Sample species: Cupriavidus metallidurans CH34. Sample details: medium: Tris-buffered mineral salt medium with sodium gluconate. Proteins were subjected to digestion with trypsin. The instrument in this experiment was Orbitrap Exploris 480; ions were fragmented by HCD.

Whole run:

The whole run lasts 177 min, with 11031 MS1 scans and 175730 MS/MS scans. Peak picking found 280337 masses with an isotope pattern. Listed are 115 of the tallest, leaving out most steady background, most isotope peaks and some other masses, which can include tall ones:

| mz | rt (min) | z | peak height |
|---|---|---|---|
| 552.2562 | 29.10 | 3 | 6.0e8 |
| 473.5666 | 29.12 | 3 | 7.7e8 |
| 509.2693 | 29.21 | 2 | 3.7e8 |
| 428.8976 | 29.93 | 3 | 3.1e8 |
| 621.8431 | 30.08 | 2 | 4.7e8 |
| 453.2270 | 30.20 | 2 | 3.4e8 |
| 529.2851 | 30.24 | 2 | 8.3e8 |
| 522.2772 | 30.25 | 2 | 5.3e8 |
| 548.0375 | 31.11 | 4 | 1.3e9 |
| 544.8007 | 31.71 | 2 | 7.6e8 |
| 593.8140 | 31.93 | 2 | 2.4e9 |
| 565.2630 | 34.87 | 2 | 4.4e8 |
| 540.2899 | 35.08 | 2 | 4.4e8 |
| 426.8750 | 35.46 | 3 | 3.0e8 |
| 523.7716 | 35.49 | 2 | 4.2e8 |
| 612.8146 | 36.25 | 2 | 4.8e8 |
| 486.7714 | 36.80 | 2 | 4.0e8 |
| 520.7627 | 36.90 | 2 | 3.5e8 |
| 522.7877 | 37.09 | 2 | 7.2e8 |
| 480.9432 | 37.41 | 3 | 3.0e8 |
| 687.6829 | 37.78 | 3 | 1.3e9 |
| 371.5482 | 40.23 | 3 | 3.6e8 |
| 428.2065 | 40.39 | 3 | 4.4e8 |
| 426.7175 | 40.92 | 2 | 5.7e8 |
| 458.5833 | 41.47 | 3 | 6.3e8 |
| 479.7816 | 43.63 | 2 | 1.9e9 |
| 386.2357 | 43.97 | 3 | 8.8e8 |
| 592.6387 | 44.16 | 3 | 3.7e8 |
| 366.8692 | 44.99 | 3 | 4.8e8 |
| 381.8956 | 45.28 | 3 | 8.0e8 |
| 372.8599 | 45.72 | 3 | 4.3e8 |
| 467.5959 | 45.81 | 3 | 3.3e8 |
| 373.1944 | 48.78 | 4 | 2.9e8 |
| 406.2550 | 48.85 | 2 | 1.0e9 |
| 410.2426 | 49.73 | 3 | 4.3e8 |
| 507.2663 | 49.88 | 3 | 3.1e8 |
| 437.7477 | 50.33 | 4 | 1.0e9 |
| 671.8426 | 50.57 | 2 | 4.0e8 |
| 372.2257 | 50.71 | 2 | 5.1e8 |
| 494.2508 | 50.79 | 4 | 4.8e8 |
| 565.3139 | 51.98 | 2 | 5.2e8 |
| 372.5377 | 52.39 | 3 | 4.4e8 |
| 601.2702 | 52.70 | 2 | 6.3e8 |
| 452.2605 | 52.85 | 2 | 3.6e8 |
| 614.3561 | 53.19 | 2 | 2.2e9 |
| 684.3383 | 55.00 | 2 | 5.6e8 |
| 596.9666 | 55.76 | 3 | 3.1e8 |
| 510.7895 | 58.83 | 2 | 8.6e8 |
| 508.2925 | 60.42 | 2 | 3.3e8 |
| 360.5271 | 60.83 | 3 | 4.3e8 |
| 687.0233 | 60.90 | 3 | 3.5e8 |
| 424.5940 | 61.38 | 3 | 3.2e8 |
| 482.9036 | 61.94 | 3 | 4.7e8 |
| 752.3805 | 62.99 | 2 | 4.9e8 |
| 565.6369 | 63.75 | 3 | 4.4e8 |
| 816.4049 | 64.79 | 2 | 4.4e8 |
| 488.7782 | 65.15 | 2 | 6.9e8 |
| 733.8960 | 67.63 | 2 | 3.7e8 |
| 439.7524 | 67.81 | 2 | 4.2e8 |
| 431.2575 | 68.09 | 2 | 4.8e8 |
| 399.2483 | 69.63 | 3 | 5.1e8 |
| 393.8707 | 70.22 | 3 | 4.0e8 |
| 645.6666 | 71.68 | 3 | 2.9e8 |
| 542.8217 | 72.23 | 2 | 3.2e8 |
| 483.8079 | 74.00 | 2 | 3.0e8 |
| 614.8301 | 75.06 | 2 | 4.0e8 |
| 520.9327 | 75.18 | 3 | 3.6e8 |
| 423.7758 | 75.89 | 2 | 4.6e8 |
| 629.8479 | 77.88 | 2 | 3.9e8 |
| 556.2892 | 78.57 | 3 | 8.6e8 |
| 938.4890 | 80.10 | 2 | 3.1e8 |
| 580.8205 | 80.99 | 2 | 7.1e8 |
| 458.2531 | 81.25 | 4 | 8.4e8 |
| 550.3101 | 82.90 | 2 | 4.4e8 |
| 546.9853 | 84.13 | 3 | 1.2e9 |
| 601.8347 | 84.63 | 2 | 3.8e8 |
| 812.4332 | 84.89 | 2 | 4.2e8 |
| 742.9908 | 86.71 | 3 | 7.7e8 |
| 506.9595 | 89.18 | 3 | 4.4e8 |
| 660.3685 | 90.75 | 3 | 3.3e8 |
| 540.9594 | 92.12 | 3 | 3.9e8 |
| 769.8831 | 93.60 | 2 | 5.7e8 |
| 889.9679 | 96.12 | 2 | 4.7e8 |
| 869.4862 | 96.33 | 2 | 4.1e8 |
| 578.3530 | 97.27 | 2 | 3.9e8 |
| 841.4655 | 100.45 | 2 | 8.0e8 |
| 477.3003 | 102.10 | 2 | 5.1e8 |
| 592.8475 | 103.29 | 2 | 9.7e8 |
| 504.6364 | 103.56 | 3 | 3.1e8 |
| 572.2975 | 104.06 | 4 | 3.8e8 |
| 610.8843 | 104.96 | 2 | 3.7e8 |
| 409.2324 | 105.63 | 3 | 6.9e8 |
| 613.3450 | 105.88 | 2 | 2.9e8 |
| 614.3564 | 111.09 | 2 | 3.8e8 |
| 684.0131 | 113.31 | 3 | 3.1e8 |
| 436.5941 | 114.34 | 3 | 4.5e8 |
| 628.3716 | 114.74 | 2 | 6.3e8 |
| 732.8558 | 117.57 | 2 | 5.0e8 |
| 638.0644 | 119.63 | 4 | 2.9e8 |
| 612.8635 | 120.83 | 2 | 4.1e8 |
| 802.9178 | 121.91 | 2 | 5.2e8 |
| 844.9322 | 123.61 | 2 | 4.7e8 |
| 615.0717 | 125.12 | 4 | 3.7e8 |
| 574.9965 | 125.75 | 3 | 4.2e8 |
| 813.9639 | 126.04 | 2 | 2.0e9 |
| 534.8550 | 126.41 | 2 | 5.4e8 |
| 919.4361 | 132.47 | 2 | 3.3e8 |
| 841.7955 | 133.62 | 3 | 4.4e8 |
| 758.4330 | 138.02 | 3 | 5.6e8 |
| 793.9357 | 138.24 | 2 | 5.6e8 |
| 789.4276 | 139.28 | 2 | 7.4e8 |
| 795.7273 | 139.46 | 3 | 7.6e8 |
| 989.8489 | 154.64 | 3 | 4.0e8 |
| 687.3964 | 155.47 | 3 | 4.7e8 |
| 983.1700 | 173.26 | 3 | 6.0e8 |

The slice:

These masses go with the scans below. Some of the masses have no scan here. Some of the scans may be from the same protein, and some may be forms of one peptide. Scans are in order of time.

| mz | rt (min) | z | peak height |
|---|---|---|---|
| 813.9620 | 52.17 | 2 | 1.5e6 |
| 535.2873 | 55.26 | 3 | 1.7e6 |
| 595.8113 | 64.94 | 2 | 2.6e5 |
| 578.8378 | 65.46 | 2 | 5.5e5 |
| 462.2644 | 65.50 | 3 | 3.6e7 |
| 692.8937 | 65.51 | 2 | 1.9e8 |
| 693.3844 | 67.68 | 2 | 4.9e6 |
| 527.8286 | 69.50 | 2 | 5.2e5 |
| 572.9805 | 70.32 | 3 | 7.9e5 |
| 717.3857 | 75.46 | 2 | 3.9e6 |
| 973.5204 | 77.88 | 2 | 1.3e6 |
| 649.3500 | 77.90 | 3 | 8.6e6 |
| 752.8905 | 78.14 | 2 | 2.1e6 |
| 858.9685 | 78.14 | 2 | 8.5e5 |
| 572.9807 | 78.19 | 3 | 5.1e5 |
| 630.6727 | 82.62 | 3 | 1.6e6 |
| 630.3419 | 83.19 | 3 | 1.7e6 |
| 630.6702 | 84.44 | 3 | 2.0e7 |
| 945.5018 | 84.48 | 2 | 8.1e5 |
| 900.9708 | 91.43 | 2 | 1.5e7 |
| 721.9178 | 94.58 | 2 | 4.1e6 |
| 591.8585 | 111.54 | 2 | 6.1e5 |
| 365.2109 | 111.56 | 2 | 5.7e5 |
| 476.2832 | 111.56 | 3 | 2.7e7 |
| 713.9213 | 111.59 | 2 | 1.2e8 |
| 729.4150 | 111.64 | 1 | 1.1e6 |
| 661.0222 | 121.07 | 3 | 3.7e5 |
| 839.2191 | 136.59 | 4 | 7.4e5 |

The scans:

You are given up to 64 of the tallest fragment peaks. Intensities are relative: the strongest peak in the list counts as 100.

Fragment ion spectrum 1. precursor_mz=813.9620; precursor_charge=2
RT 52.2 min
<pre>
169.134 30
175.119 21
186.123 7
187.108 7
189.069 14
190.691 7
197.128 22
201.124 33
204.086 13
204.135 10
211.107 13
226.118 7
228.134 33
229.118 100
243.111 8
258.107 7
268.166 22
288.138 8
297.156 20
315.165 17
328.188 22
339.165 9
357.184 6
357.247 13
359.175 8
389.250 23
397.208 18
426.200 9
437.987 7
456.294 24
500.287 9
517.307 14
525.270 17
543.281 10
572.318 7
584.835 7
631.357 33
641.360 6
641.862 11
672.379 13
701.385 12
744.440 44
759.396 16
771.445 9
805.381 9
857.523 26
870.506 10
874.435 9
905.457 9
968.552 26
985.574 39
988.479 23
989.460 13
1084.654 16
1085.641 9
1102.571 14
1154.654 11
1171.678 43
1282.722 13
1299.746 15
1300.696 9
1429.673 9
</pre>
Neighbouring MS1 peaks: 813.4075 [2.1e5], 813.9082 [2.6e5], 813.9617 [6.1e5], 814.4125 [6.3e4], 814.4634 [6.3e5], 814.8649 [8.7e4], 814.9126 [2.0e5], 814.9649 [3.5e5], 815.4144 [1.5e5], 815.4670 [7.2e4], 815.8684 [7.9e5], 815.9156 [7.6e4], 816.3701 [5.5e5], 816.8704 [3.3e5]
Annotation: 186.123: y1-18 | 187.108: y1-17 | 201.124: a2 | 204.135: y1 | 211.107: b2-18 | 228.134: int VQ | 229.118: b2 | 243.111: int NQ | 297.156: int VQS-18 | 315.165: int VQS | 328.188: b3 | 389.250: y3 | 500.287: y4-17 | 517.307: y4 | 525.270: b5-18 | 543.281: b5 | 631.357: y5 | 641.360: y11-18^2 | 641.862: y11-17^2 | 744.440: y6 | 857.523: y7 | 968.552: y8-17 | 985.574: y8 | 1084.654: y9 | 1154.654: y10-17 | 1171.678: y10 | 1282.722: y11-17 | 1299.746: y11
ID: VEVQSVQILNQKGK(cam) (tentative); alternatively VEVQSVQILNQK(cam)GK (speculative)
Same sequence; the site is what is uncertain.

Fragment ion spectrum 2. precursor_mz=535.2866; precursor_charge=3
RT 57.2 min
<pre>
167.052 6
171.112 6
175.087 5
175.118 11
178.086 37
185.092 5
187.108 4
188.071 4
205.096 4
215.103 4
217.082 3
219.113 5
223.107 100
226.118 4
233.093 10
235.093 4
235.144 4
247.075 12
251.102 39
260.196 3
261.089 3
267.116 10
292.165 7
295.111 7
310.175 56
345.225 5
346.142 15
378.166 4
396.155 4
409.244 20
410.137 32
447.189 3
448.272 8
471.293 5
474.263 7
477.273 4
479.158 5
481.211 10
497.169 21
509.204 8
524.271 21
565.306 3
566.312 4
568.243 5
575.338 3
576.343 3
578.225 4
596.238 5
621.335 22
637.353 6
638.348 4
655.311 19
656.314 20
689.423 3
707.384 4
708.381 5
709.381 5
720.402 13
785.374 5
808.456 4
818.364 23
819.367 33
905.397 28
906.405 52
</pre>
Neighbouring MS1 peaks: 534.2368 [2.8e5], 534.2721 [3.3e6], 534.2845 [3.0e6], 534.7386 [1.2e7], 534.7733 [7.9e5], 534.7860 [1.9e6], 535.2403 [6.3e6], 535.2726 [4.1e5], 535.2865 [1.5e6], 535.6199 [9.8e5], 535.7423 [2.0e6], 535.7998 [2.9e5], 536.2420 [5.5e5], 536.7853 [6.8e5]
Annotation: 171.112: b2 | 175.118: y1 | 345.225: y3 | 474.263: y4 | 621.335: y5 | 720.402: y6 | 785.374: b7
ID: VADKNEQVVFEVAR (good)

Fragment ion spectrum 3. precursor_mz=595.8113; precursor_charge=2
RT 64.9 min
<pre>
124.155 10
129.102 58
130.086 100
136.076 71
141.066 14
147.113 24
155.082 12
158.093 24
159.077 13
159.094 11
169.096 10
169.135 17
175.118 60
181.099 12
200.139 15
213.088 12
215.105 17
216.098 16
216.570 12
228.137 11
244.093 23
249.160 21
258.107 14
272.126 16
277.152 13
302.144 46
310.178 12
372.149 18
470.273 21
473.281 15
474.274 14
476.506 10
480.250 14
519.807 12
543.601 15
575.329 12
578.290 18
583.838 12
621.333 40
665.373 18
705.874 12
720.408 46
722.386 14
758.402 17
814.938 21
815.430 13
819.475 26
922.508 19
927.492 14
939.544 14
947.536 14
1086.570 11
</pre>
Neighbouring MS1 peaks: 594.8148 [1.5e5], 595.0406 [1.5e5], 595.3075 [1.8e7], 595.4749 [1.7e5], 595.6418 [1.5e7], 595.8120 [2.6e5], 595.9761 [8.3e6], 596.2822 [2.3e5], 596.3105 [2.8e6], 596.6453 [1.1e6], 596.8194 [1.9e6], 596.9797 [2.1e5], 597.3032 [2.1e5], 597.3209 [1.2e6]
Relative to scan 2, the neutral mass is about 413.23 Da lighter. Shared peaks include scan 2's y1, y4, y5 and y6. Moved by the same mass: scan 2's b7 to 372.149 (b3 here).
Annotation: 158.093: y1-17 | 175.118: y1 | 216.098: a2 | 244.093: b2 | 372.149: b3 | 474.274: y4 | 621.333: y5 | 720.408: y6 | 819.475: y7 | 947.536: y8
ID: NEQVVFEVAR (firm)

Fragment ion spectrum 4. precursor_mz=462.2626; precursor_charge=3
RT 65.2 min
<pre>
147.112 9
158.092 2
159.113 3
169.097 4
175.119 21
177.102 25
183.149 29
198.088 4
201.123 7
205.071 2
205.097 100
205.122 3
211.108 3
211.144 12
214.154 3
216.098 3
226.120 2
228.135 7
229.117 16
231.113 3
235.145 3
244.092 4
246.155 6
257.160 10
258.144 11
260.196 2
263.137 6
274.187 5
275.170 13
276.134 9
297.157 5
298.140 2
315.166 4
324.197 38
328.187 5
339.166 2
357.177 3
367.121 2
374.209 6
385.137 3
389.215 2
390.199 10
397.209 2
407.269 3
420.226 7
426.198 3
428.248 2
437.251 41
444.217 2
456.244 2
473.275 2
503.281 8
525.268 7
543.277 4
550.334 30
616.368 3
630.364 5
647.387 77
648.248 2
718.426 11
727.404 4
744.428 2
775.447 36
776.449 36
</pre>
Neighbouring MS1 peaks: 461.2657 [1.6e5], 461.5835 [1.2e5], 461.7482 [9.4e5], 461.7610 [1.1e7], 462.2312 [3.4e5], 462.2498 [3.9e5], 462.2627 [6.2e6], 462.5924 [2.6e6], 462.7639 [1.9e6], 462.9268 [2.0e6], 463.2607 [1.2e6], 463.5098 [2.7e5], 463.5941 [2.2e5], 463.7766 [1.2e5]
Annotation: 147.112: y1 | 201.123: a2 | 211.108: b2-18 | 229.117: b2 | 257.160: y2-18 | 258.144: y2-17 | 275.170: y2 | 328.187: b3 | 389.215: y3 | 428.248: a4 | 456.244: b4 | 525.268: b5-18 | 543.277: b5
ID: VEVQSVQILNQK (good)
Likely co-fragmented peptide: FGAPIYVR, 2+, precursor 461.76. Ions: 175.119: y1 | 205.097: b2 | 274.187: y2 | 276.134: b3 | 437.251: y3 | 550.334: y4 | 647.387: y5 | 718.426: y6 | 775.447: y7

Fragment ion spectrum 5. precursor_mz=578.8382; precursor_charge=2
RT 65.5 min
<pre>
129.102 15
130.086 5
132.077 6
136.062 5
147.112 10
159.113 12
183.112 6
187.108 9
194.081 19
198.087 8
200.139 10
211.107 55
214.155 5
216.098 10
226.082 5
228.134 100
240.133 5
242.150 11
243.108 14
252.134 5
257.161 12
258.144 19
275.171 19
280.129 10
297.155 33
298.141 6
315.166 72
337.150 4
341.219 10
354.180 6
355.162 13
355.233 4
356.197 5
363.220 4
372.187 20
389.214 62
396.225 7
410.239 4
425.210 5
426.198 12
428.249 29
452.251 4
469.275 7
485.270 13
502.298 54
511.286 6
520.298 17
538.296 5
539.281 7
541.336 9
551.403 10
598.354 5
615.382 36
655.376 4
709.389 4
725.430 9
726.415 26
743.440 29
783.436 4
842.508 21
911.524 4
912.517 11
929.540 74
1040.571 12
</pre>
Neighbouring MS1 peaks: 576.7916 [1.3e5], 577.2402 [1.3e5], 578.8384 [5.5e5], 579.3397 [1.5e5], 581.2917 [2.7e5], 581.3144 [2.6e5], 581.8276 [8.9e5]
Compared with scan 4, the neutral mass is about 228.10 Da lighter. Recurring here: scan 4's y1, y2 and y3. Shifted by that mass: that scan's b4 to 228.134 (b2 here), b5 to 315.166 (b3 here).
Annotation: 129.102: y1-18 | 130.086: y1-17 | 147.112: y1 | 159.113: int SV-28 | 187.108: int SV | 198.087: int QS-18 | 200.139: a2 | 211.107: b2-17 | 214.155: int QI-28 | 216.098: int QS | 228.134: b2 | 242.150: int QI | 243.108: int NQ | 257.161: y2-18 | 258.144: y2-17 | 275.171: y2 | 297.155: b3-18 | 298.141: b3-17 | 315.166: b3 | 341.219: int VQI | 355.233: int QIL | 372.187: y3-17 | 389.214: y3 | 396.225: b4-18 | 428.249: int SVQI | 469.275: int QILN | 485.270: y4-17 | 502.298: y4 | 520.298: y9-18^2 | 598.354: y5-17 | 615.382: y5 | 655.376: b6 | 726.415: y6-17 | 743.440: y6 | 842.508: y7 | 911.524: y8-18 | 912.517: y8-17 | 929.540: y8 | 1040.571: y9-17
ID: VQSVQILNQK (firm)

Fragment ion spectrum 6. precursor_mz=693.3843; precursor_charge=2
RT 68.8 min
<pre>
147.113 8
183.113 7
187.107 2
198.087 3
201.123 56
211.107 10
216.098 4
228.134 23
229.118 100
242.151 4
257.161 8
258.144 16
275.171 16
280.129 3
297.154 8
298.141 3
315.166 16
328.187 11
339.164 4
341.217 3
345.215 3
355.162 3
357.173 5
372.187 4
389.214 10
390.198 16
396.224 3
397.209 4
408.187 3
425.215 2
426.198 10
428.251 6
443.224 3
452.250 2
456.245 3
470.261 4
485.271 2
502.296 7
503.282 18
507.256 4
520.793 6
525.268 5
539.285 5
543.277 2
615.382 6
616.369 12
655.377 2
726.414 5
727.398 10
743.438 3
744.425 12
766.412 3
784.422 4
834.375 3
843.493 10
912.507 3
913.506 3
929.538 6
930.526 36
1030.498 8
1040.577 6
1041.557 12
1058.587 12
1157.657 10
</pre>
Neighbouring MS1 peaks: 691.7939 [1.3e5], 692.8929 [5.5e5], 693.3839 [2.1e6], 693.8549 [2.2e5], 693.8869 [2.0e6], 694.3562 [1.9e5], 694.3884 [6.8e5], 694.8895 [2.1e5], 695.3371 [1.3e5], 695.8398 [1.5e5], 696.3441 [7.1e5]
Against scan 4, this peptide measures about 0.99 Da heavier. Shared peaks include scan 4's b2, b3, b4, b5, y1 and y2. Shifted by that mass: scan 4's y3 to 390.198.
Annotation: 147.113: y1 | 187.107: int SV | 198.087: int QS-18 | 201.123: a2 | 211.107: b2-18 | 216.098: int QS | 228.134: int VQ | 229.118: b2 | 242.151: int QI | 257.161: y2-18 | 258.144: y2-17 | 275.171: y2 | 297.154: int VQS-18 | 315.166: int VQS | 328.187: b3 | 341.217: int VQI | 372.187: y3-18 | 390.198: y3 | 428.251: a4 | 443.224: int QSVQ | 456.245: b4 | 470.261: int QILN(deam) | 485.271: y4-18 | 503.282: y4 | 520.793: y9-18^2 | 525.268: b5-18 | 543.277: b5 | 616.369: y5 | 727.398: y6-17 | 744.425: y6 | 843.493: y7 | 912.507: y8-18 | 913.506: y8-17 | 930.526: y8 | 1040.577: y9-18 | 1041.557: y9-17 | 1058.587: y9 | 1157.657: y10
ID: VEVQSVQILN(deam)QK (firm)

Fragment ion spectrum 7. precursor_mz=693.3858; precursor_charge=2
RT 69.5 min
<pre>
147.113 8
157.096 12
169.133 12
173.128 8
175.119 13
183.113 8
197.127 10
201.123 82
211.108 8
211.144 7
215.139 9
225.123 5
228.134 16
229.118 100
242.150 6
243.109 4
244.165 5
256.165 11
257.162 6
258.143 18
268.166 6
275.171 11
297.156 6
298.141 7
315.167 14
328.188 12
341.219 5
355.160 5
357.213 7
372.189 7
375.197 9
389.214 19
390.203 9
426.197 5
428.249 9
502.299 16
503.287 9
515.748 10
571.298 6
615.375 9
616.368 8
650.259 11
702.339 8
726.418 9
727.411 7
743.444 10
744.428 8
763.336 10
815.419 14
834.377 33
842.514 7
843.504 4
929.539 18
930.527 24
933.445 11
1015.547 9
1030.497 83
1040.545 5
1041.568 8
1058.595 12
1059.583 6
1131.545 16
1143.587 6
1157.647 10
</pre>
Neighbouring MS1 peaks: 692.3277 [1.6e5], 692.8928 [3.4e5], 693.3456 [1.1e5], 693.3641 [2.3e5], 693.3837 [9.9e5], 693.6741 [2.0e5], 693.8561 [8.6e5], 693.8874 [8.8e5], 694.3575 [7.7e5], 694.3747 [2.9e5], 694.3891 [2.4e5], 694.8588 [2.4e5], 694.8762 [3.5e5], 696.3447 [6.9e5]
Annotation: 147.113: y1 | 201.123: a2 | 211.108: b2-18 | 228.134: int VQ | 229.118: b2 | 243.109: int NQ | 257.162: y2-18 | 258.143: y2-17 | 275.171: y2 | 297.156: int VQS-18 | 315.167: int VQS | 328.188: b3 | 341.219: int ILN | 372.189: y3-17 | 389.214: y3 | 502.299: y4 | 615.375: y5 | 727.411: y6-17 | 744.428: y6 | 843.504: y7 | 930.527: y8 | 1041.568: y9-17 | 1058.595: y9 | 1157.647: y10
ID: VEVQSVQ(deam)ILNQK (tentative); alternatively VEVQ(deam)SVQILNQK (speculative); alternatively VEVQSVQILN(deam)QK (speculative)
Same sequence; the site is what is uncertain.

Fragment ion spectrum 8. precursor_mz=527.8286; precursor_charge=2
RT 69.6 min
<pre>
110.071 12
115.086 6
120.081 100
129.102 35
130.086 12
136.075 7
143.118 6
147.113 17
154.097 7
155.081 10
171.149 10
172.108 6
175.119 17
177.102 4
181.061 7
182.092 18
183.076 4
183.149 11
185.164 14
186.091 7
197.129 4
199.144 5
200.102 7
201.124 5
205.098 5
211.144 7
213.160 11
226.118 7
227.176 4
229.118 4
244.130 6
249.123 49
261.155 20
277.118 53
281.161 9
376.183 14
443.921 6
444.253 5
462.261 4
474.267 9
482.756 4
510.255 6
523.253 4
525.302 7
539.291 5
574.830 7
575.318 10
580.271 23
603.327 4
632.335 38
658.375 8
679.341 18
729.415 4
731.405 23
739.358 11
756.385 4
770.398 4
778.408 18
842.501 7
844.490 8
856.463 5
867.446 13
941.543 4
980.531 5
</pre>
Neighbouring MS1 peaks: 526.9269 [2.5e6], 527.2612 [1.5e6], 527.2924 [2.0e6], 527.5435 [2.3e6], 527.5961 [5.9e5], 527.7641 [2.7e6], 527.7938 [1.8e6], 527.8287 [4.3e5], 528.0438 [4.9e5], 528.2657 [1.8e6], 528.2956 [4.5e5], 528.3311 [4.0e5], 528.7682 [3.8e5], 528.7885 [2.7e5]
Annotation: 129.102: y1-18 | 130.086: y1-17 | 147.113: y1 | 185.164: a2 | 213.160: b2 | 281.161: y5^2 | 444.253: y4-18 | 462.261: y4 | 658.375: y6 | 729.415: y7 | 842.501: y8
ID: VLLAPVVSEK (good)

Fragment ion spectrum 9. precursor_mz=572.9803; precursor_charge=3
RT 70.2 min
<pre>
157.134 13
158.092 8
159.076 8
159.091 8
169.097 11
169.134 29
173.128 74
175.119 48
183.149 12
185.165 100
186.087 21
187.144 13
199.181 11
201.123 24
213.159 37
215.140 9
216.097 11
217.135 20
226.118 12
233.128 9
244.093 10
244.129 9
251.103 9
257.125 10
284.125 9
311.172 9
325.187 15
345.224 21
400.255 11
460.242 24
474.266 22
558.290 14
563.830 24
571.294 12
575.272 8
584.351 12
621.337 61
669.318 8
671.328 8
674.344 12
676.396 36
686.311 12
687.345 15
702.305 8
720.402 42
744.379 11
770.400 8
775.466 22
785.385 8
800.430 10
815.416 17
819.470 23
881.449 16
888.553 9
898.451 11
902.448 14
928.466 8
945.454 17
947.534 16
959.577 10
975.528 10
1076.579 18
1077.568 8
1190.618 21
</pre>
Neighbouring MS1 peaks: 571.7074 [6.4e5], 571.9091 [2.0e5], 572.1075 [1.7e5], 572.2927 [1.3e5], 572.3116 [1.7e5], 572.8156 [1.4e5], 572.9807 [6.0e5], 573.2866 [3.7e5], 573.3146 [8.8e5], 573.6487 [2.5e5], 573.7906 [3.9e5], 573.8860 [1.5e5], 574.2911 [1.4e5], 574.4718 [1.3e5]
Against scan 2, this peptide measures about 113.08 Da heavier. The peaks in common include that scan's y1, y3, y4, y5 and y6. Moved by the same mass: scan 2's b7 to 898.451 (b8 here).
Annotation: 158.092: y1-17 | 175.119: y1 | 185.165: a2 | 213.159: b2 | 216.097: int NE-28 | 244.093: int NE | 244.129: int DK | 311.172: y5^2 | 345.224: y3 | 474.266: y4 | 621.337: y5 | 720.402: y6 | 744.379: y13-17^2 | 770.400: b7 | 819.470: y7 | 881.449: b8-17 | 898.451: b8 | 947.534: y8 | 1076.579: y9 | 1190.618: y10
ID: LVADKNEQVVFEVAR (firm)

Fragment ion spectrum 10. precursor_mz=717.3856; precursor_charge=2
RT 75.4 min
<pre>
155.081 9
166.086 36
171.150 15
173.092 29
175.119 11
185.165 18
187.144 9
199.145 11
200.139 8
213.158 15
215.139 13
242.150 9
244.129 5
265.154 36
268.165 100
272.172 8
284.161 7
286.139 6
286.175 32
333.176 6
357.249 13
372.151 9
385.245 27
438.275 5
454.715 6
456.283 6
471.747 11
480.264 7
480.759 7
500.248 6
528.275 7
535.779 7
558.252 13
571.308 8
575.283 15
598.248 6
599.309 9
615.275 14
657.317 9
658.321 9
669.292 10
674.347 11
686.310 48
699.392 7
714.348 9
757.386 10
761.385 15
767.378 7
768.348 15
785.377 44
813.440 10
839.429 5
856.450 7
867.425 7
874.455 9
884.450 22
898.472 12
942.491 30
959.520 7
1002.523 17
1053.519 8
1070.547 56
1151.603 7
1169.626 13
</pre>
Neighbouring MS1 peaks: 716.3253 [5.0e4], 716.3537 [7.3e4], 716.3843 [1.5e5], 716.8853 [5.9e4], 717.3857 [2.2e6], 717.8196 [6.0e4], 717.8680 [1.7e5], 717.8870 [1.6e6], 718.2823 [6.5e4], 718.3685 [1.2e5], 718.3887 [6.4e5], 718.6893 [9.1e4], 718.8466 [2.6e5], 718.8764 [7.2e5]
Annotation: 155.081: b2-18 | 166.086: y1 | 171.150: int VV-28 | 173.092: b2 | 185.165: int LV-28 | 187.144: int TL-28 | 199.145: int VV | 213.158: int LV | 215.139: int TL | 244.129: int DK | 265.154: y2 | 268.165: b3-18 | 286.139: int VAD | 286.175: b3 | 357.249: a4 | 372.151: int NEQ | 385.245: b4 | 438.275: b5-18 | 456.283: b5 | 471.747: b9^2 | 500.248: int KNEQ | 535.779: b10^2 | 571.308: b6 | 699.392: b7 | 813.440: b8 | 942.491: b9 | 1053.519: b10-17 | 1070.547: b10 | 1151.603: b11-18 | 1169.626: b11
ID: ATLVADKNEQVVF (firm)

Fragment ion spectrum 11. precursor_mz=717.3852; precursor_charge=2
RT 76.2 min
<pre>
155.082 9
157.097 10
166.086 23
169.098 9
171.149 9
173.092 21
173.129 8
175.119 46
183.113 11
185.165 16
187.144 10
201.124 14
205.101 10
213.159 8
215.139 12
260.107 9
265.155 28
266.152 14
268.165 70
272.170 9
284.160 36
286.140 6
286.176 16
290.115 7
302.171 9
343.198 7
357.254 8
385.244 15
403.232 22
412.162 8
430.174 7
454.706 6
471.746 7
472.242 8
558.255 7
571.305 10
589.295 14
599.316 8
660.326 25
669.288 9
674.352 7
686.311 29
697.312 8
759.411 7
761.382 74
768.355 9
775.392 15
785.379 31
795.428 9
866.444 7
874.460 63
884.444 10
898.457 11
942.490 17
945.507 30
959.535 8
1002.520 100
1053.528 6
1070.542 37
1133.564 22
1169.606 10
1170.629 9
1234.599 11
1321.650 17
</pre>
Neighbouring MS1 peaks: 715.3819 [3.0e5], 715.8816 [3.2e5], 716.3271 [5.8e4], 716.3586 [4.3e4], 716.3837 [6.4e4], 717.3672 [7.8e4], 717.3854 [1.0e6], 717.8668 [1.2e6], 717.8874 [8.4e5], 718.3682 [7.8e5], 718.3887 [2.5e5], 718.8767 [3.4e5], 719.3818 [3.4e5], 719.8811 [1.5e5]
Same precursor as scan 10. Recurring here: scan 10's b4, b6, b9, b9^2, b10, b11, y1 and y2.
Annotation: 155.082: b2-18 | 166.086: y1 | 173.092: b2 | 265.155: y2 | 268.165: b3-18 | 286.140: int VAD | 286.176: b3 | 385.244: b4 | 471.746: b9^2 | 571.305: b6 | 795.428: b8-18 | 942.490: b9 | 1053.528: b10-17 | 1070.542: b10 | 1169.606: b11
ID: ATLVADKNEQVVF (firm)

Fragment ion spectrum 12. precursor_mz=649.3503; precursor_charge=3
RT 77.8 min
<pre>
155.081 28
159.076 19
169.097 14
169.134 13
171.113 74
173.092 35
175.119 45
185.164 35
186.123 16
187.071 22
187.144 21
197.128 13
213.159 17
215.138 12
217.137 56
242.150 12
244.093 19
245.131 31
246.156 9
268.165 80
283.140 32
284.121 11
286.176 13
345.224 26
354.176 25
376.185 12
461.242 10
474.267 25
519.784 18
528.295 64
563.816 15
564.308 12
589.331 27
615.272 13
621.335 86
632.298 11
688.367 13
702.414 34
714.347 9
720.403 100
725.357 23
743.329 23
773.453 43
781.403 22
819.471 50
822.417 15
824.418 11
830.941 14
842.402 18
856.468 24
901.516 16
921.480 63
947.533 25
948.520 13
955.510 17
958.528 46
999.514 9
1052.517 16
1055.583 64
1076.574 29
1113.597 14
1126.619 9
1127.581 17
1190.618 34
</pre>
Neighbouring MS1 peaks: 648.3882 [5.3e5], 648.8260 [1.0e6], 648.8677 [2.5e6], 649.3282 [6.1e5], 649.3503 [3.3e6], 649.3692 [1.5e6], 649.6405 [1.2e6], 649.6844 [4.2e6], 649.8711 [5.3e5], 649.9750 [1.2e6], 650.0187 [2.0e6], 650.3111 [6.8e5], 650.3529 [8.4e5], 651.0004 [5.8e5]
Compared with scan 9, the neutral mass is about 229.11 Da heavier. Shared peaks include that scan's y3, y4, y5, y6, y7, y8, y9 and y10. Shifted by that mass: that scan's b7 to 999.514 (b9 here).
Annotation: 155.081: b2-18 | 173.092: b2 | 175.119: y1 | 246.156: y2 | 268.165: b3-18 | 286.176: b3 | 345.224: y3 | 376.185: int VFE | 474.267: y4 | 621.335: y5 | 688.367: y11^2 | 720.403: y6 | 781.403: y13^2 | 819.471: y7 | 822.417: y14-17^2 | 830.941: y14^2 | 947.533: y8 | 999.514: b9 | 1076.574: y9 | 1190.618: y10
ID: ATLVADK(cam)NEQVVFEVAR (good)

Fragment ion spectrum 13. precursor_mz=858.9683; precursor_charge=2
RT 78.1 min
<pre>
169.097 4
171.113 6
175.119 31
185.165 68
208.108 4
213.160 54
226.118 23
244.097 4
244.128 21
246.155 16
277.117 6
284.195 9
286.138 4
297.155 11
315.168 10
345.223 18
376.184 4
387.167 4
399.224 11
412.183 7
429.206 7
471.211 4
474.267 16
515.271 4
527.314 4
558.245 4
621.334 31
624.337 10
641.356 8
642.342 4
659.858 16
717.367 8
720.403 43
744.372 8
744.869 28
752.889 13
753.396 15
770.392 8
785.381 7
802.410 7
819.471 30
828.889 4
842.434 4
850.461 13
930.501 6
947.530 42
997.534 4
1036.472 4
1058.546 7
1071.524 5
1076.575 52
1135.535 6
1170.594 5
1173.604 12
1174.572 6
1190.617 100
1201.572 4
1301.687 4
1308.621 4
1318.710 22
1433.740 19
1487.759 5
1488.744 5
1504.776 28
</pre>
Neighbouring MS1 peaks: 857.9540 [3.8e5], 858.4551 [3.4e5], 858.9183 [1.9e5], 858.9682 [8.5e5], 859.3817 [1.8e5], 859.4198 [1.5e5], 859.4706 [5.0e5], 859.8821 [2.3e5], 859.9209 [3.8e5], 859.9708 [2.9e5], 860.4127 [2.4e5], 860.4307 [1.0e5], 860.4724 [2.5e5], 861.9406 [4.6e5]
Same neutral mass as scan 9, in a different charge state, but 8 min later. Recurring here: that scan's y3, y4, y5, y6, y7, y8, y9 and y10.
Annotation: 171.113: int VA | 175.119: y1 | 185.165: a2 | 213.160: b2 | 244.128: int DK | 246.155: y2 | 277.117: int FE | 284.195: b3 | 286.138: int VAD | 315.168: int ADK | 345.223: y3 | 376.184: int VFE | 399.224: b4 | 429.206: int ADKN | 474.267: y4 | 527.314: b5 | 621.334: y5 | 624.337: b6-17 | 641.356: b6 | 659.858: y11^2 | 717.367: y12^2 | 720.403: y6 | 744.372: y13-17^2 | 752.889: y13^2 | 753.396: y13^2 iso1 | 819.471: y7 | 850.461: precursor-17^2 | 930.501: y8-17 | 947.530: y8 | 997.534: b9 | 1076.575: y9 | 1190.617: y10 | 1301.687: y11-17 | 1318.710: y11 | 1433.740: y12 | 1487.759: y13-17 | 1504.776: y13
ID: LVADKNEQVVFEVAR (firm)

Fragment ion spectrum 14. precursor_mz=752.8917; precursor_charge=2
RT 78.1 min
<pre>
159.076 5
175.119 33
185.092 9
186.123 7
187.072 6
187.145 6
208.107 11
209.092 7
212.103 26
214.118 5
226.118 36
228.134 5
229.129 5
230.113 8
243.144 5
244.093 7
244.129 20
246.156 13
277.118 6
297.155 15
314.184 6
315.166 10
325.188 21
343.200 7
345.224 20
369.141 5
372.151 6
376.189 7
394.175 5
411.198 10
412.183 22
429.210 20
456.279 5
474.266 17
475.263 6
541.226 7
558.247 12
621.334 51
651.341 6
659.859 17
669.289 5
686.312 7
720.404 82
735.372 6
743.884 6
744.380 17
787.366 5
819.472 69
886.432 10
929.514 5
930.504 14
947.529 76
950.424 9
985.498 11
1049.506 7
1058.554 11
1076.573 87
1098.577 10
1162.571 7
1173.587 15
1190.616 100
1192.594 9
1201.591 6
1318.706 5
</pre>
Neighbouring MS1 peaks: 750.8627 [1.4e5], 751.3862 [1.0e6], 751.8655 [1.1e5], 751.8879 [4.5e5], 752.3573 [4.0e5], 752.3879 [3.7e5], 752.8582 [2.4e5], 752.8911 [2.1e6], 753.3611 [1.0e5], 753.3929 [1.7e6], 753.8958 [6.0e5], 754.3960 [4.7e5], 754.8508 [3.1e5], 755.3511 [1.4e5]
Against scan 2, the neutral mass is about 99.07 Da lighter. Recurring here: that scan's y1, y3, y4, y5 and y6. Moved by the same mass: scan 2's b7 to 686.312 (b6 here).
Annotation: 159.076: a2 | 175.119: y1 | 187.072: b2 | 228.134: int QV | 229.129: y2-17 | 243.144: int KN | 244.093: int NE | 244.129: int DK | 246.156: y2 | 277.118: int FE | 297.155: b3-18 | 315.166: b3 | 345.224: y3 | 372.151: int NEQ | 376.189: int VFE | 411.198: b4-18 | 412.183: b4-17 | 429.210: b4 | 474.266: y4 | 541.226: b5-17 | 558.247: b5 | 621.334: y5 | 651.341: y11-17^2 | 659.859: y11^2 | 669.289: b6-17 | 686.312: b6 | 720.404: y6 | 743.884: precursor-18^2 | 744.380: precursor-17^2 | 819.472: y7 | 929.514: y8-18 | 930.504: y8-17 | 947.529: y8 | 1058.554: y9-18 | 1076.573: y9 | 1173.587: y10-17 | 1190.616: y10 | 1318.706: y11
ID: ADKNEQVVFEVAR (firm)

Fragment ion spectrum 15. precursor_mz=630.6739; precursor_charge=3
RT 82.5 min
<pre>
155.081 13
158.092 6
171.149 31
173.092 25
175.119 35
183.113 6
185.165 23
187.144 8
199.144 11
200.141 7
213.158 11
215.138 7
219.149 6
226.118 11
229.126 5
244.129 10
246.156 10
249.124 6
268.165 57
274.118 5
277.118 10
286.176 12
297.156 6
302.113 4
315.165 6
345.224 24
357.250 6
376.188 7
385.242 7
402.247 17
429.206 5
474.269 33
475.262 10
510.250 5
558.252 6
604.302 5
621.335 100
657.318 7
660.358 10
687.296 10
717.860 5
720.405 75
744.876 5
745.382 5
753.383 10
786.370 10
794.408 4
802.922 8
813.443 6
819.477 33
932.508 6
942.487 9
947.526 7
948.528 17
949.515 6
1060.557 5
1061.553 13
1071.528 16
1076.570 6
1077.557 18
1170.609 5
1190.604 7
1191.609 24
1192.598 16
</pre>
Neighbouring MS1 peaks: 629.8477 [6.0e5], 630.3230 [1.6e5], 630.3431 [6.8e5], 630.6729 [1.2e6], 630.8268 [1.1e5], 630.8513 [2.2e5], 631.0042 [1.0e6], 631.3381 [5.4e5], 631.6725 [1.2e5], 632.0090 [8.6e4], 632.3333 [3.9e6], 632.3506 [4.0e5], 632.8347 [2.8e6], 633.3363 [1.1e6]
Compared with scan 12, the neutral mass is about 56.03 Da lighter. The peaks in common include that scan's b3, y1, y2, y3, y4, y5, y6 and y7. Moved by the same mass, divided by the ion's charge: that scan's y11^2 to 660.358, y13^2 to 753.383, y14^2 to 802.922.
Annotation: 155.081: b2-18 | 158.092: y1-17 | 171.149: int VV-28 | 173.092: b2 | 175.119: y1 | 185.165: int LV-28 | 187.144: int TL-28 | 199.144: int VV | 213.158: int LV | 215.138: int TL | 229.126: y2-17 | 244.129: int DK | 246.156: y2 | 249.124: int FE-28 | 268.165: b3-18 | 277.118: int FE | 286.176: b3 | 315.165: int ADK | 345.224: y3 | 357.250: a4 | 376.188: int VFE | 385.242: b4 | 429.206: int ADKN | 474.269: y4 | 604.302: y5-17 | 621.335: y5 | 660.358: y11^2 | 717.860: y12^2 | 720.405: y6 | 744.876: y13-17^2 | 745.382: y13-17^2 iso1 | 753.383: y13^2 | 794.408: y14-17^2 | 802.922: y14^2 | 813.443: b8 | 819.477: y7 | 942.487: b9 | 948.528: y8 | 1071.528: b10 | 1077.557: y9 | 1170.609: b11 | 1191.609: y10
ID: ATLVADKNEQ(deam)VVFEVAR (good)

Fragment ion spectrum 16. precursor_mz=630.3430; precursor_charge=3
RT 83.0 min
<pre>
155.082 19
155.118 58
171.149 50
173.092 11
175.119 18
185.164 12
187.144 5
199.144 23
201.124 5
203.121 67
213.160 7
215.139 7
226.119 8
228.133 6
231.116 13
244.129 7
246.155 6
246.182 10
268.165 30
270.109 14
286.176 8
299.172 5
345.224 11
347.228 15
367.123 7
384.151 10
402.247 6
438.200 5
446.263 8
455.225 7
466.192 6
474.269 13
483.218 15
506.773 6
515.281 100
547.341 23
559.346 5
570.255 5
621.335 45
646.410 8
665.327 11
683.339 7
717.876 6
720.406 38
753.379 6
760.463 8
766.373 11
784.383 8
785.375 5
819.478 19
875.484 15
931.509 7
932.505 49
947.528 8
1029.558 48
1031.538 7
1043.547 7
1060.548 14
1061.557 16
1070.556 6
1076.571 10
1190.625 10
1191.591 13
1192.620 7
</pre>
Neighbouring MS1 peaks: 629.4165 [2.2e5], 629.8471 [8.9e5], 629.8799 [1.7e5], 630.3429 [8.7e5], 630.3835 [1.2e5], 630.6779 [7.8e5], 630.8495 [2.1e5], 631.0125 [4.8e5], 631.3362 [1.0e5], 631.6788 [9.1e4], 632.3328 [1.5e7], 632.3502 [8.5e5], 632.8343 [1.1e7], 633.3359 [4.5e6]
Relative to scan 12, the neutral mass is about 57.02 Da lighter. The peaks in common include that scan's y3, y4, y5, y6, y7, y8, y9 and y10.
Annotation: 155.082: b2-18 | 173.092: b2 | 175.119: y1 | 246.155: y2 | 268.165: b3-18 | 286.176: b3 | 345.224: y3 | 474.269: y4 | 621.335: y5 | 720.406: y6 | 819.478: y7 | 947.528: y8 | 1070.556: b10 | 1076.571: y9 | 1190.625: y10
ID: ATLVADKNEQVVFEVAR (firm)
Likely co-fragmented peptide: VVEGTDVIDAIK, 2+, precursor 629.85. Ions: 199.144: b2 | 446.263: y4 | 559.346: y5 | 931.509: y9 | 1060.548: y10

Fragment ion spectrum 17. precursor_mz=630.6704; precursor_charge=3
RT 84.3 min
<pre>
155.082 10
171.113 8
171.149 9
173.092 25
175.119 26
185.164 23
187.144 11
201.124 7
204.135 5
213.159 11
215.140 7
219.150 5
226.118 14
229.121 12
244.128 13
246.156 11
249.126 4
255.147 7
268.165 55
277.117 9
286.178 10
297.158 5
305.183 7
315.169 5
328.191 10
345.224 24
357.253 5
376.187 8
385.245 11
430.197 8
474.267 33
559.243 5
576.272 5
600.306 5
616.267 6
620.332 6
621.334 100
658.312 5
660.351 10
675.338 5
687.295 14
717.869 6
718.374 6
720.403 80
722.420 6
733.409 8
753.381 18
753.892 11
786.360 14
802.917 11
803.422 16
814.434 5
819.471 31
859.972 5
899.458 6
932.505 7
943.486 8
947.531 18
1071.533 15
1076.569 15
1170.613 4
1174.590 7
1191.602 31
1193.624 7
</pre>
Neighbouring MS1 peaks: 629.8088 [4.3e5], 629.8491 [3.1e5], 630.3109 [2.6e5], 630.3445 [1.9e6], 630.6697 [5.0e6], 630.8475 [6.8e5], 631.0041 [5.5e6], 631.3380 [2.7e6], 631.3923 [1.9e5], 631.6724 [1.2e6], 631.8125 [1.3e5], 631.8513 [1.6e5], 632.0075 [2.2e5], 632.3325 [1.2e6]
Same precursor as scan 15, but 2 min later. A modification may sit on another residue here, which would move the fragments between the two sites. Shared peaks include scan 15's y5, y6, y7, y10, y11^2, y12^2, y13^2 and y14^2.
Annotation: 155.082: b2-18 | 171.113: int VA | 173.092: b2 | 175.119: y1 | 185.164: int LV-28 | 187.144: int TL-28 | 213.159: int LV | 215.140: int TL | 229.121: y4-17^2 | 244.128: int DK | 246.156: y2 | 249.126: int FE-28 | 268.165: b3-18 | 277.117: int FE | 286.178: b3 | 315.169: int ADK | 345.224: y3 | 376.187: int VFE | 385.245: b4 | 474.267: y4 | 621.334: y5 | 660.351: y11^2 | 717.869: y12^2 | 718.374: y12^2 iso1 | 720.403: y6 | 753.381: y13^2 | 802.917: y14^2 | 803.422: y14^2 iso1 | 814.434: b8 | 819.471: y7 | 947.531: y8 | 1071.533: b10 | 1076.569: y9 | 1191.602: y10
ID: ATLVADKN(deam)EQVVFEVAR (firm)

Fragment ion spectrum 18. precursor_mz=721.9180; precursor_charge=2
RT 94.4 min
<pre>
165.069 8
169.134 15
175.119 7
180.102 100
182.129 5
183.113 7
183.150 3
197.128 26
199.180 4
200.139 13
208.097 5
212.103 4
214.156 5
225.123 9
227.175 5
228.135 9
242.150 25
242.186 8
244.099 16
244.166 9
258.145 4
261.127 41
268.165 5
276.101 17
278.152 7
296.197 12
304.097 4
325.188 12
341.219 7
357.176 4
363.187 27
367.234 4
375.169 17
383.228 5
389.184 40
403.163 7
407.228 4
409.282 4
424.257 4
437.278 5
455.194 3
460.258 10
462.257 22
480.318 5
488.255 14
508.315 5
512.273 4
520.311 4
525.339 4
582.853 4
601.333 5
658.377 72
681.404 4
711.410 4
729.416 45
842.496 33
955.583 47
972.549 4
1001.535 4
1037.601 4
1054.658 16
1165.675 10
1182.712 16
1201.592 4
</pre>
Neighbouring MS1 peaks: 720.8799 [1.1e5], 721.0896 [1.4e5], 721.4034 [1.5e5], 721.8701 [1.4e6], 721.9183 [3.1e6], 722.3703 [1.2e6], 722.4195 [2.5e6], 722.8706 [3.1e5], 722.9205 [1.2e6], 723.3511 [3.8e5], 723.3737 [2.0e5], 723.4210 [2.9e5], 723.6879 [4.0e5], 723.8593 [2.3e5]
Relative to scan 8, the neutral mass is about 388.18 Da heavier. Recurring here: scan 8's y4, y6, y7 and y8. Moved by the same mass: scan 8's b2 to 601.333 (b5 here).
Annotation: 197.128: b2-64 | 199.180: int LL-28 | 200.139: int QV-28 | 227.175: int LL | 228.135: int QV | 258.145: y2-18 | 261.127: b2 | 268.165: int APV | 276.101: int M(ox)Q | 296.197: int PVV | 325.188: b3-64 | 341.219: int QVL | 363.187: y3 | 367.234: int APVV | 375.169: int M(ox)QV | 383.228: int PVVS | 389.184: b3 | 424.257: b4-64 | 460.258: a4 | 462.257: y4 | 488.255: b4 | 512.273: int PVVSE | 582.853: y11-18^2 | 601.333: b5 | 658.377: y6 | 711.410: y7-18 | 729.416: y7 | 842.496: y8 | 955.583: y9 | 1054.658: y10 | 1165.675: y11-17 | 1182.712: y11
ID: LM(ox)QVLLAPVVSEK (firm)

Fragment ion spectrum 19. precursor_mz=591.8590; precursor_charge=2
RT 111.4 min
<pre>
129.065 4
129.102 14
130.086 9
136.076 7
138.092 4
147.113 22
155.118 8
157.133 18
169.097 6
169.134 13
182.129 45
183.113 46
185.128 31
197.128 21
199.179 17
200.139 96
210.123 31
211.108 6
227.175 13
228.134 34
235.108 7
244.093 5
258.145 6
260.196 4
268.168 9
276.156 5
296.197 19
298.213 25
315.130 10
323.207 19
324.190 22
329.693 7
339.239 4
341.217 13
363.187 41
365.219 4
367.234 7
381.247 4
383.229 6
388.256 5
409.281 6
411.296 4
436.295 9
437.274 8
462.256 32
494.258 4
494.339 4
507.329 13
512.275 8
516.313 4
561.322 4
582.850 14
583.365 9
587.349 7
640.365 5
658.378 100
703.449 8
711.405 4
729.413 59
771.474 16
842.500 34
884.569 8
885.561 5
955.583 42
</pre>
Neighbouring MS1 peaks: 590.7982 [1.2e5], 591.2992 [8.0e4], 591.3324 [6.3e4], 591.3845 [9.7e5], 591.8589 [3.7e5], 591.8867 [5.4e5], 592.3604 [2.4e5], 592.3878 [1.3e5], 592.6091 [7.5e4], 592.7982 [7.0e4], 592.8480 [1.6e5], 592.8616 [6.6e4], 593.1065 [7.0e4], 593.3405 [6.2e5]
Against scan 8, this peptide measures about 128.06 Da heavier. Recurring here: that scan's y1, y4, y6, y7 and y8. Shifted by that mass: that scan's b2 to 341.217 (b3 here).
Annotation: 129.102: y1-18 | 130.086: y1-17 | 147.113: y1 | 157.133: int LA-28 | 169.097: int AP | 169.134: int PV-28 | 185.128: int LA | 197.128: int PV | 199.179: int LL-28 | 200.139: a2 | 210.123: b2-18 | 211.108: b2-17 | 227.175: int LL | 228.134: b2 | 258.145: y2-18 | 268.168: int APV | 276.156: y2 | 296.197: int PVV | 298.213: int LLA | 323.207: b3-18 | 324.190: b3-17 | 329.693: y6^2 | 341.217: b3 | 363.187: y3 | 367.234: int APVV | 381.247: int LAPV | 383.229: int PVVS | 436.295: b4-18 | 437.274: b4-17 | 462.256: y4 | 507.329: b5-18 | 512.275: int PVVSE | 561.322: y5 | 582.850: precursor-18^2 | 640.365: y6-18 | 658.378: y6 | 703.449: b7-18 | 711.405: y7-18 | 729.413: y7 | 842.500: y8 | 955.583: y9
ID: QVLLAPVVSEK (firm)

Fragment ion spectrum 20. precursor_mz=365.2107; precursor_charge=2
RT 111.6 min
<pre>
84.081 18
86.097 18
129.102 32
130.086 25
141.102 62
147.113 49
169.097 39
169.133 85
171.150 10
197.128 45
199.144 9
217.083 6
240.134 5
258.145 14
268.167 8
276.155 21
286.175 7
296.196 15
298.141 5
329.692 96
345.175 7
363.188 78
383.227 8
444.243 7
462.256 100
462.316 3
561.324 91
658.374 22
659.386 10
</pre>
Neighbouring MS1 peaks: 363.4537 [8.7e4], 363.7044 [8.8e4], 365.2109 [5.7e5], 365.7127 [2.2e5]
Against scan 8, this peptide measures about 325.24 Da lighter. The peaks in common include scan 8's y1, y4 and y6.
Annotation: 84.081: immonium K-17 | 129.102: y1-18 | 130.086: y1-17 | 141.102: a2 | 147.113: y1 | 169.097: b2 | 169.133: int PV-28 | 171.150: int VV-28 | 197.128: int PV | 199.144: int VV | 217.083: int SE | 258.145: y2-18 | 268.167: b3 | 276.155: y2 | 286.175: int VVS | 296.196: int PVV | 329.692: y6^2 | 345.175: y3-18 | 363.188: y3 | 383.227: int PVVS | 444.243: y4-18 | 462.256: y4 | 561.324: y5 | 658.374: y6
ID: APVVSEK (firm)

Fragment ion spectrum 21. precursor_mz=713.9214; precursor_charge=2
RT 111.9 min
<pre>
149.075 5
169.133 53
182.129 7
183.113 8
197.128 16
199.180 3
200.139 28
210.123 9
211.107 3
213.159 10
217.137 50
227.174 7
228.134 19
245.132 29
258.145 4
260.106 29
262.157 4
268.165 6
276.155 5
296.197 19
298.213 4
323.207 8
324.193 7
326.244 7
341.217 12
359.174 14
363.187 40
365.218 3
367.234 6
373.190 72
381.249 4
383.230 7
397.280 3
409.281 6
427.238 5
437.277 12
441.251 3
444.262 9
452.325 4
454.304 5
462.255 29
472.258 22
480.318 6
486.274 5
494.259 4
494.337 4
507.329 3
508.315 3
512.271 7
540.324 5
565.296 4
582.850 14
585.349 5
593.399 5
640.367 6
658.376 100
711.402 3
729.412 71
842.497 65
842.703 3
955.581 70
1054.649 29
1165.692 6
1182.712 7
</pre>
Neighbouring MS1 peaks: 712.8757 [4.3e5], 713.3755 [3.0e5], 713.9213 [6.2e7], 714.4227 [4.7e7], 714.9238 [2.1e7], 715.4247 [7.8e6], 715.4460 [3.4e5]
Relative to scan 18, this peptide measures about 15.99 Da lighter. Shared peaks include that scan's y3, y4, y6, y7, y8, y9, y10 and y11. Moved by the same mass: scan 18's b2 to 245.132, b3 to 373.190, b4 to 472.258.
Annotation: 169.133: int PV-28 | 197.128: int PV | 199.180: int LL-28 | 200.139: int QV-28 | 213.159: int VL | 217.137: a2 | 227.174: int LL | 228.134: int QV | 245.132: b2 | 258.145: y2-18 | 260.106: int MQ | 268.165: int APV | 276.155: y2 | 296.197: int PVV | 298.213: int LLA | 326.244: int VLL | 341.217: int QVL | 359.174: int MQV | 363.187: y3 | 367.234: int APVV | 373.190: b3 | 381.249: int LAPV | 383.230: int PVVS | 397.280: int VLLA | 444.262: a4 | 454.304: int QVLL | 462.255: y4 | 472.258: b4 | 512.271: int PVVSE | 582.850: y11-18^2 | 640.367: y6-18 | 658.376: y6 | 711.402: y7-18 | 729.412: y7 | 842.497: y8 | 955.581: y9 | 1054.649: y10 | 1165.692: y11-17 | 1182.712: y11
ID: LMQVLLAPVVSEK (firm)

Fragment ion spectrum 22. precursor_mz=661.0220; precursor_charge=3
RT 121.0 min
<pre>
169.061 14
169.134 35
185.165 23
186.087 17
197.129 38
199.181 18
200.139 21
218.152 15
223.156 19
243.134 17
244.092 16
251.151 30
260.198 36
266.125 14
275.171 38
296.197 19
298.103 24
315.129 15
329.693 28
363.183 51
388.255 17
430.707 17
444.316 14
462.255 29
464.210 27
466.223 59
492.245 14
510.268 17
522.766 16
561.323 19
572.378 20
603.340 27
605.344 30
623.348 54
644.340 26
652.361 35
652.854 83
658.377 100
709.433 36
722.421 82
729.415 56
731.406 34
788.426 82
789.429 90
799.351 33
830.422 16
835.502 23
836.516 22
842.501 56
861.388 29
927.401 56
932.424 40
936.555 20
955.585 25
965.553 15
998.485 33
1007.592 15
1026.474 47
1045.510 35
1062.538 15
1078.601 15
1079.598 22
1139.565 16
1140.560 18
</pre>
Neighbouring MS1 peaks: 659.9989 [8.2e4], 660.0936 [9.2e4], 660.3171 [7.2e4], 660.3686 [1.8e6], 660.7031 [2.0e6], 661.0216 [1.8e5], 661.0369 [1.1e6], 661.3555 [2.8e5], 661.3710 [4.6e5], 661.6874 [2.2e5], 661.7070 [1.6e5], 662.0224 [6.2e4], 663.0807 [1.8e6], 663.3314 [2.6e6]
Relative to scan 21, this peptide measures about 554.22 Da heavier. The peaks in common include that scan's y3, y4, y6, y7, y8 and y9. Moved by the same mass: scan 21's b2 to 799.351 (b6 here), b3 to 927.401 (b7 here), b4 to 1026.474 (b8 here).
Annotation: 296.197: int PVV | 329.693: y6^2 | 363.183: y3 | 462.255: y4 | 464.210: b7^2 | 561.323: y5 | 658.377: y6 | 729.415: y7 | 799.351: b6 | 842.501: y8 | 927.401: b7 | 955.585: y9 | 998.485: a8 | 1026.474: b8 | 1139.565: b9 | 1140.560: b9 iso1
ID: NDHRLM(diox)QVLLAPVVSEK (fair)

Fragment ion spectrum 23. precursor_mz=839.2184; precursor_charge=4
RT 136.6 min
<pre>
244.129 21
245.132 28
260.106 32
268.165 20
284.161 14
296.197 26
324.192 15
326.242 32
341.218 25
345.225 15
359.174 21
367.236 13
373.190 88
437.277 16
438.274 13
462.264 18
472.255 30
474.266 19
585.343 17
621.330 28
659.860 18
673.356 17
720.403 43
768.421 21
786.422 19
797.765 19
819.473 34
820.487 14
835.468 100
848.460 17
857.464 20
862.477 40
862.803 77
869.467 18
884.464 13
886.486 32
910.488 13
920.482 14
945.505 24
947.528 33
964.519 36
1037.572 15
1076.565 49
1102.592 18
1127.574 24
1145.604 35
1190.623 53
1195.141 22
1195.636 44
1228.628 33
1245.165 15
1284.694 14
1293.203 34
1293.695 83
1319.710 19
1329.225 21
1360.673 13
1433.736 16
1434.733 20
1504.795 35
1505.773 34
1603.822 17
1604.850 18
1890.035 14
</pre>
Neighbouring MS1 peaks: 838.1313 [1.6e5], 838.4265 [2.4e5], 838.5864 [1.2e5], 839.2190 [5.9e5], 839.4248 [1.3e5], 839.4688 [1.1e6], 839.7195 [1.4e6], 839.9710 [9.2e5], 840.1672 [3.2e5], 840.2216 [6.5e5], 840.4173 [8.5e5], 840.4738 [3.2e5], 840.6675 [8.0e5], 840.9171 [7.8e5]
Against scan 12, the neutral mass is about 1407.82 Da heavier. Shared peaks include that scan's y3, y4, y5, y6, y7, y8, y9 and y10.
Annotation: 244.129: int DK | 245.132: b2 | 260.106: int MQ | 268.165: int APV | 296.197: int PVV | 326.242: int VLL | 341.218: int QVL | 345.225: y3 | 359.174: int MQV | 367.236: int APVV | 373.190: b3 | 472.255: b4 | 474.266: y4 | 585.343: b5 | 621.330: y5 | 659.860: y11^2 | 720.403: y6 | 819.473: y7 | 862.477: y23^3 | 947.528: y8 | 1037.572: y18^2 | 1076.565: y9 | 1145.604: y20^2 | 1190.623: y10 | 1195.141: y21^2 | 1195.636: b22-17^2 | 1284.694: y23-17^2 | 1293.203: y23^2 | 1293.695: y23^2 iso1 | 1319.710: y24-18^2 | 1433.736: y12 | 1434.733: y12 iso1 | 1504.795: y13 | 1603.822: y14
ID: LMQVLLAPVVSEK(cam)ATLVADKNEQVVFEVAR (fair)

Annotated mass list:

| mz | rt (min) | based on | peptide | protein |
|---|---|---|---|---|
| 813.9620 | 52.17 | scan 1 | VEVQSVQILNQKGK(cam) (only a guess) | rplW, if the peptide is right |
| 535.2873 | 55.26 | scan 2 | VADKNEQVVFEVAR | rplW |
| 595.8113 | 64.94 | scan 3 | NEQVVFEVAR | rplW |
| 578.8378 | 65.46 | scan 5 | VQSVQILNQK | rplW |
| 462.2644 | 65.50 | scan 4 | VEVQSVQILNQK | rplW |
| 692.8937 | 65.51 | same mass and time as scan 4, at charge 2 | VEVQSVQILNQK | rplW |
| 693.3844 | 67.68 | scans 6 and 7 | VEVQSVQILN(deam)QK | rplW |
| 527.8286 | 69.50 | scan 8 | VLLAPVVSEK | rplW |
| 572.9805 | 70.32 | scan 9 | LVADKNEQVVFEVAR | rplW |
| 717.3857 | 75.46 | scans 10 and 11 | ATLVADKNEQVVF | rplW |
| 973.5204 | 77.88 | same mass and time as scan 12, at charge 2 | ATLVADK(cam)NEQVVFEVAR | rplW |
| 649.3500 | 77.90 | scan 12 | ATLVADK(cam)NEQVVFEVAR | rplW |
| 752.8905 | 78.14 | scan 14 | ADKNEQVVFEVAR | rplW |
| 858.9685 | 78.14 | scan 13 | LVADKNEQVVFEVAR | rplW |
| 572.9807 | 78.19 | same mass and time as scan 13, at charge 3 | LVADKNEQVVFEVAR | rplW |
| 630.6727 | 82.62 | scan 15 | ATLVADKNEQ(deam)VVFEVAR | rplW |
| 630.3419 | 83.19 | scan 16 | ATLVADKNEQVVFEVAR | rplW |
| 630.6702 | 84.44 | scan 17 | ATLVADKN(deam)EQVVFEVAR | rplW |
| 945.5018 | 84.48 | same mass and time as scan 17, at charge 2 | ATLVADKN(deam)EQVVFEVAR | rplW |
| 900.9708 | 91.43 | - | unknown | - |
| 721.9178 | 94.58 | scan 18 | LM(ox)QVLLAPVVSEK | rplW |
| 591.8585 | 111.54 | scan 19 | QVLLAPVVSEK | rplW |
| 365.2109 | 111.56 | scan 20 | APVVSEK | rplW |
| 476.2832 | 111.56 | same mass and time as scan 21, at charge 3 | LMQVLLAPVVSEK | rplW |
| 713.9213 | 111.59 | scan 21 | LMQVLLAPVVSEK | rplW |
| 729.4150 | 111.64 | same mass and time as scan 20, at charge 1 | APVVSEK | rplW |
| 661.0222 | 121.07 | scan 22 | NDHRLM(diox)QVLLAPVVSEK (uncertain) | rplW, if the peptide is right |
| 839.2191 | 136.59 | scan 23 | LMQVLLAPVVSEK(cam)ATLVADKNEQVVFEVAR (uncertain) | rplW, if the peptide is right |

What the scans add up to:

- Scans 2, 3, 4, 5, 6, 7, 8, 9, 10, 11, 12, 13, 14, 15, 16, 17, 18, 19, 20 and 21: 12 peptides of Large ribosomal subunit protein uL23 (rplW, Q1LI39). These scans cover residues 11-40 and 57-68 of its 104 residues. Scans 1, 22 and 23 may belong here too.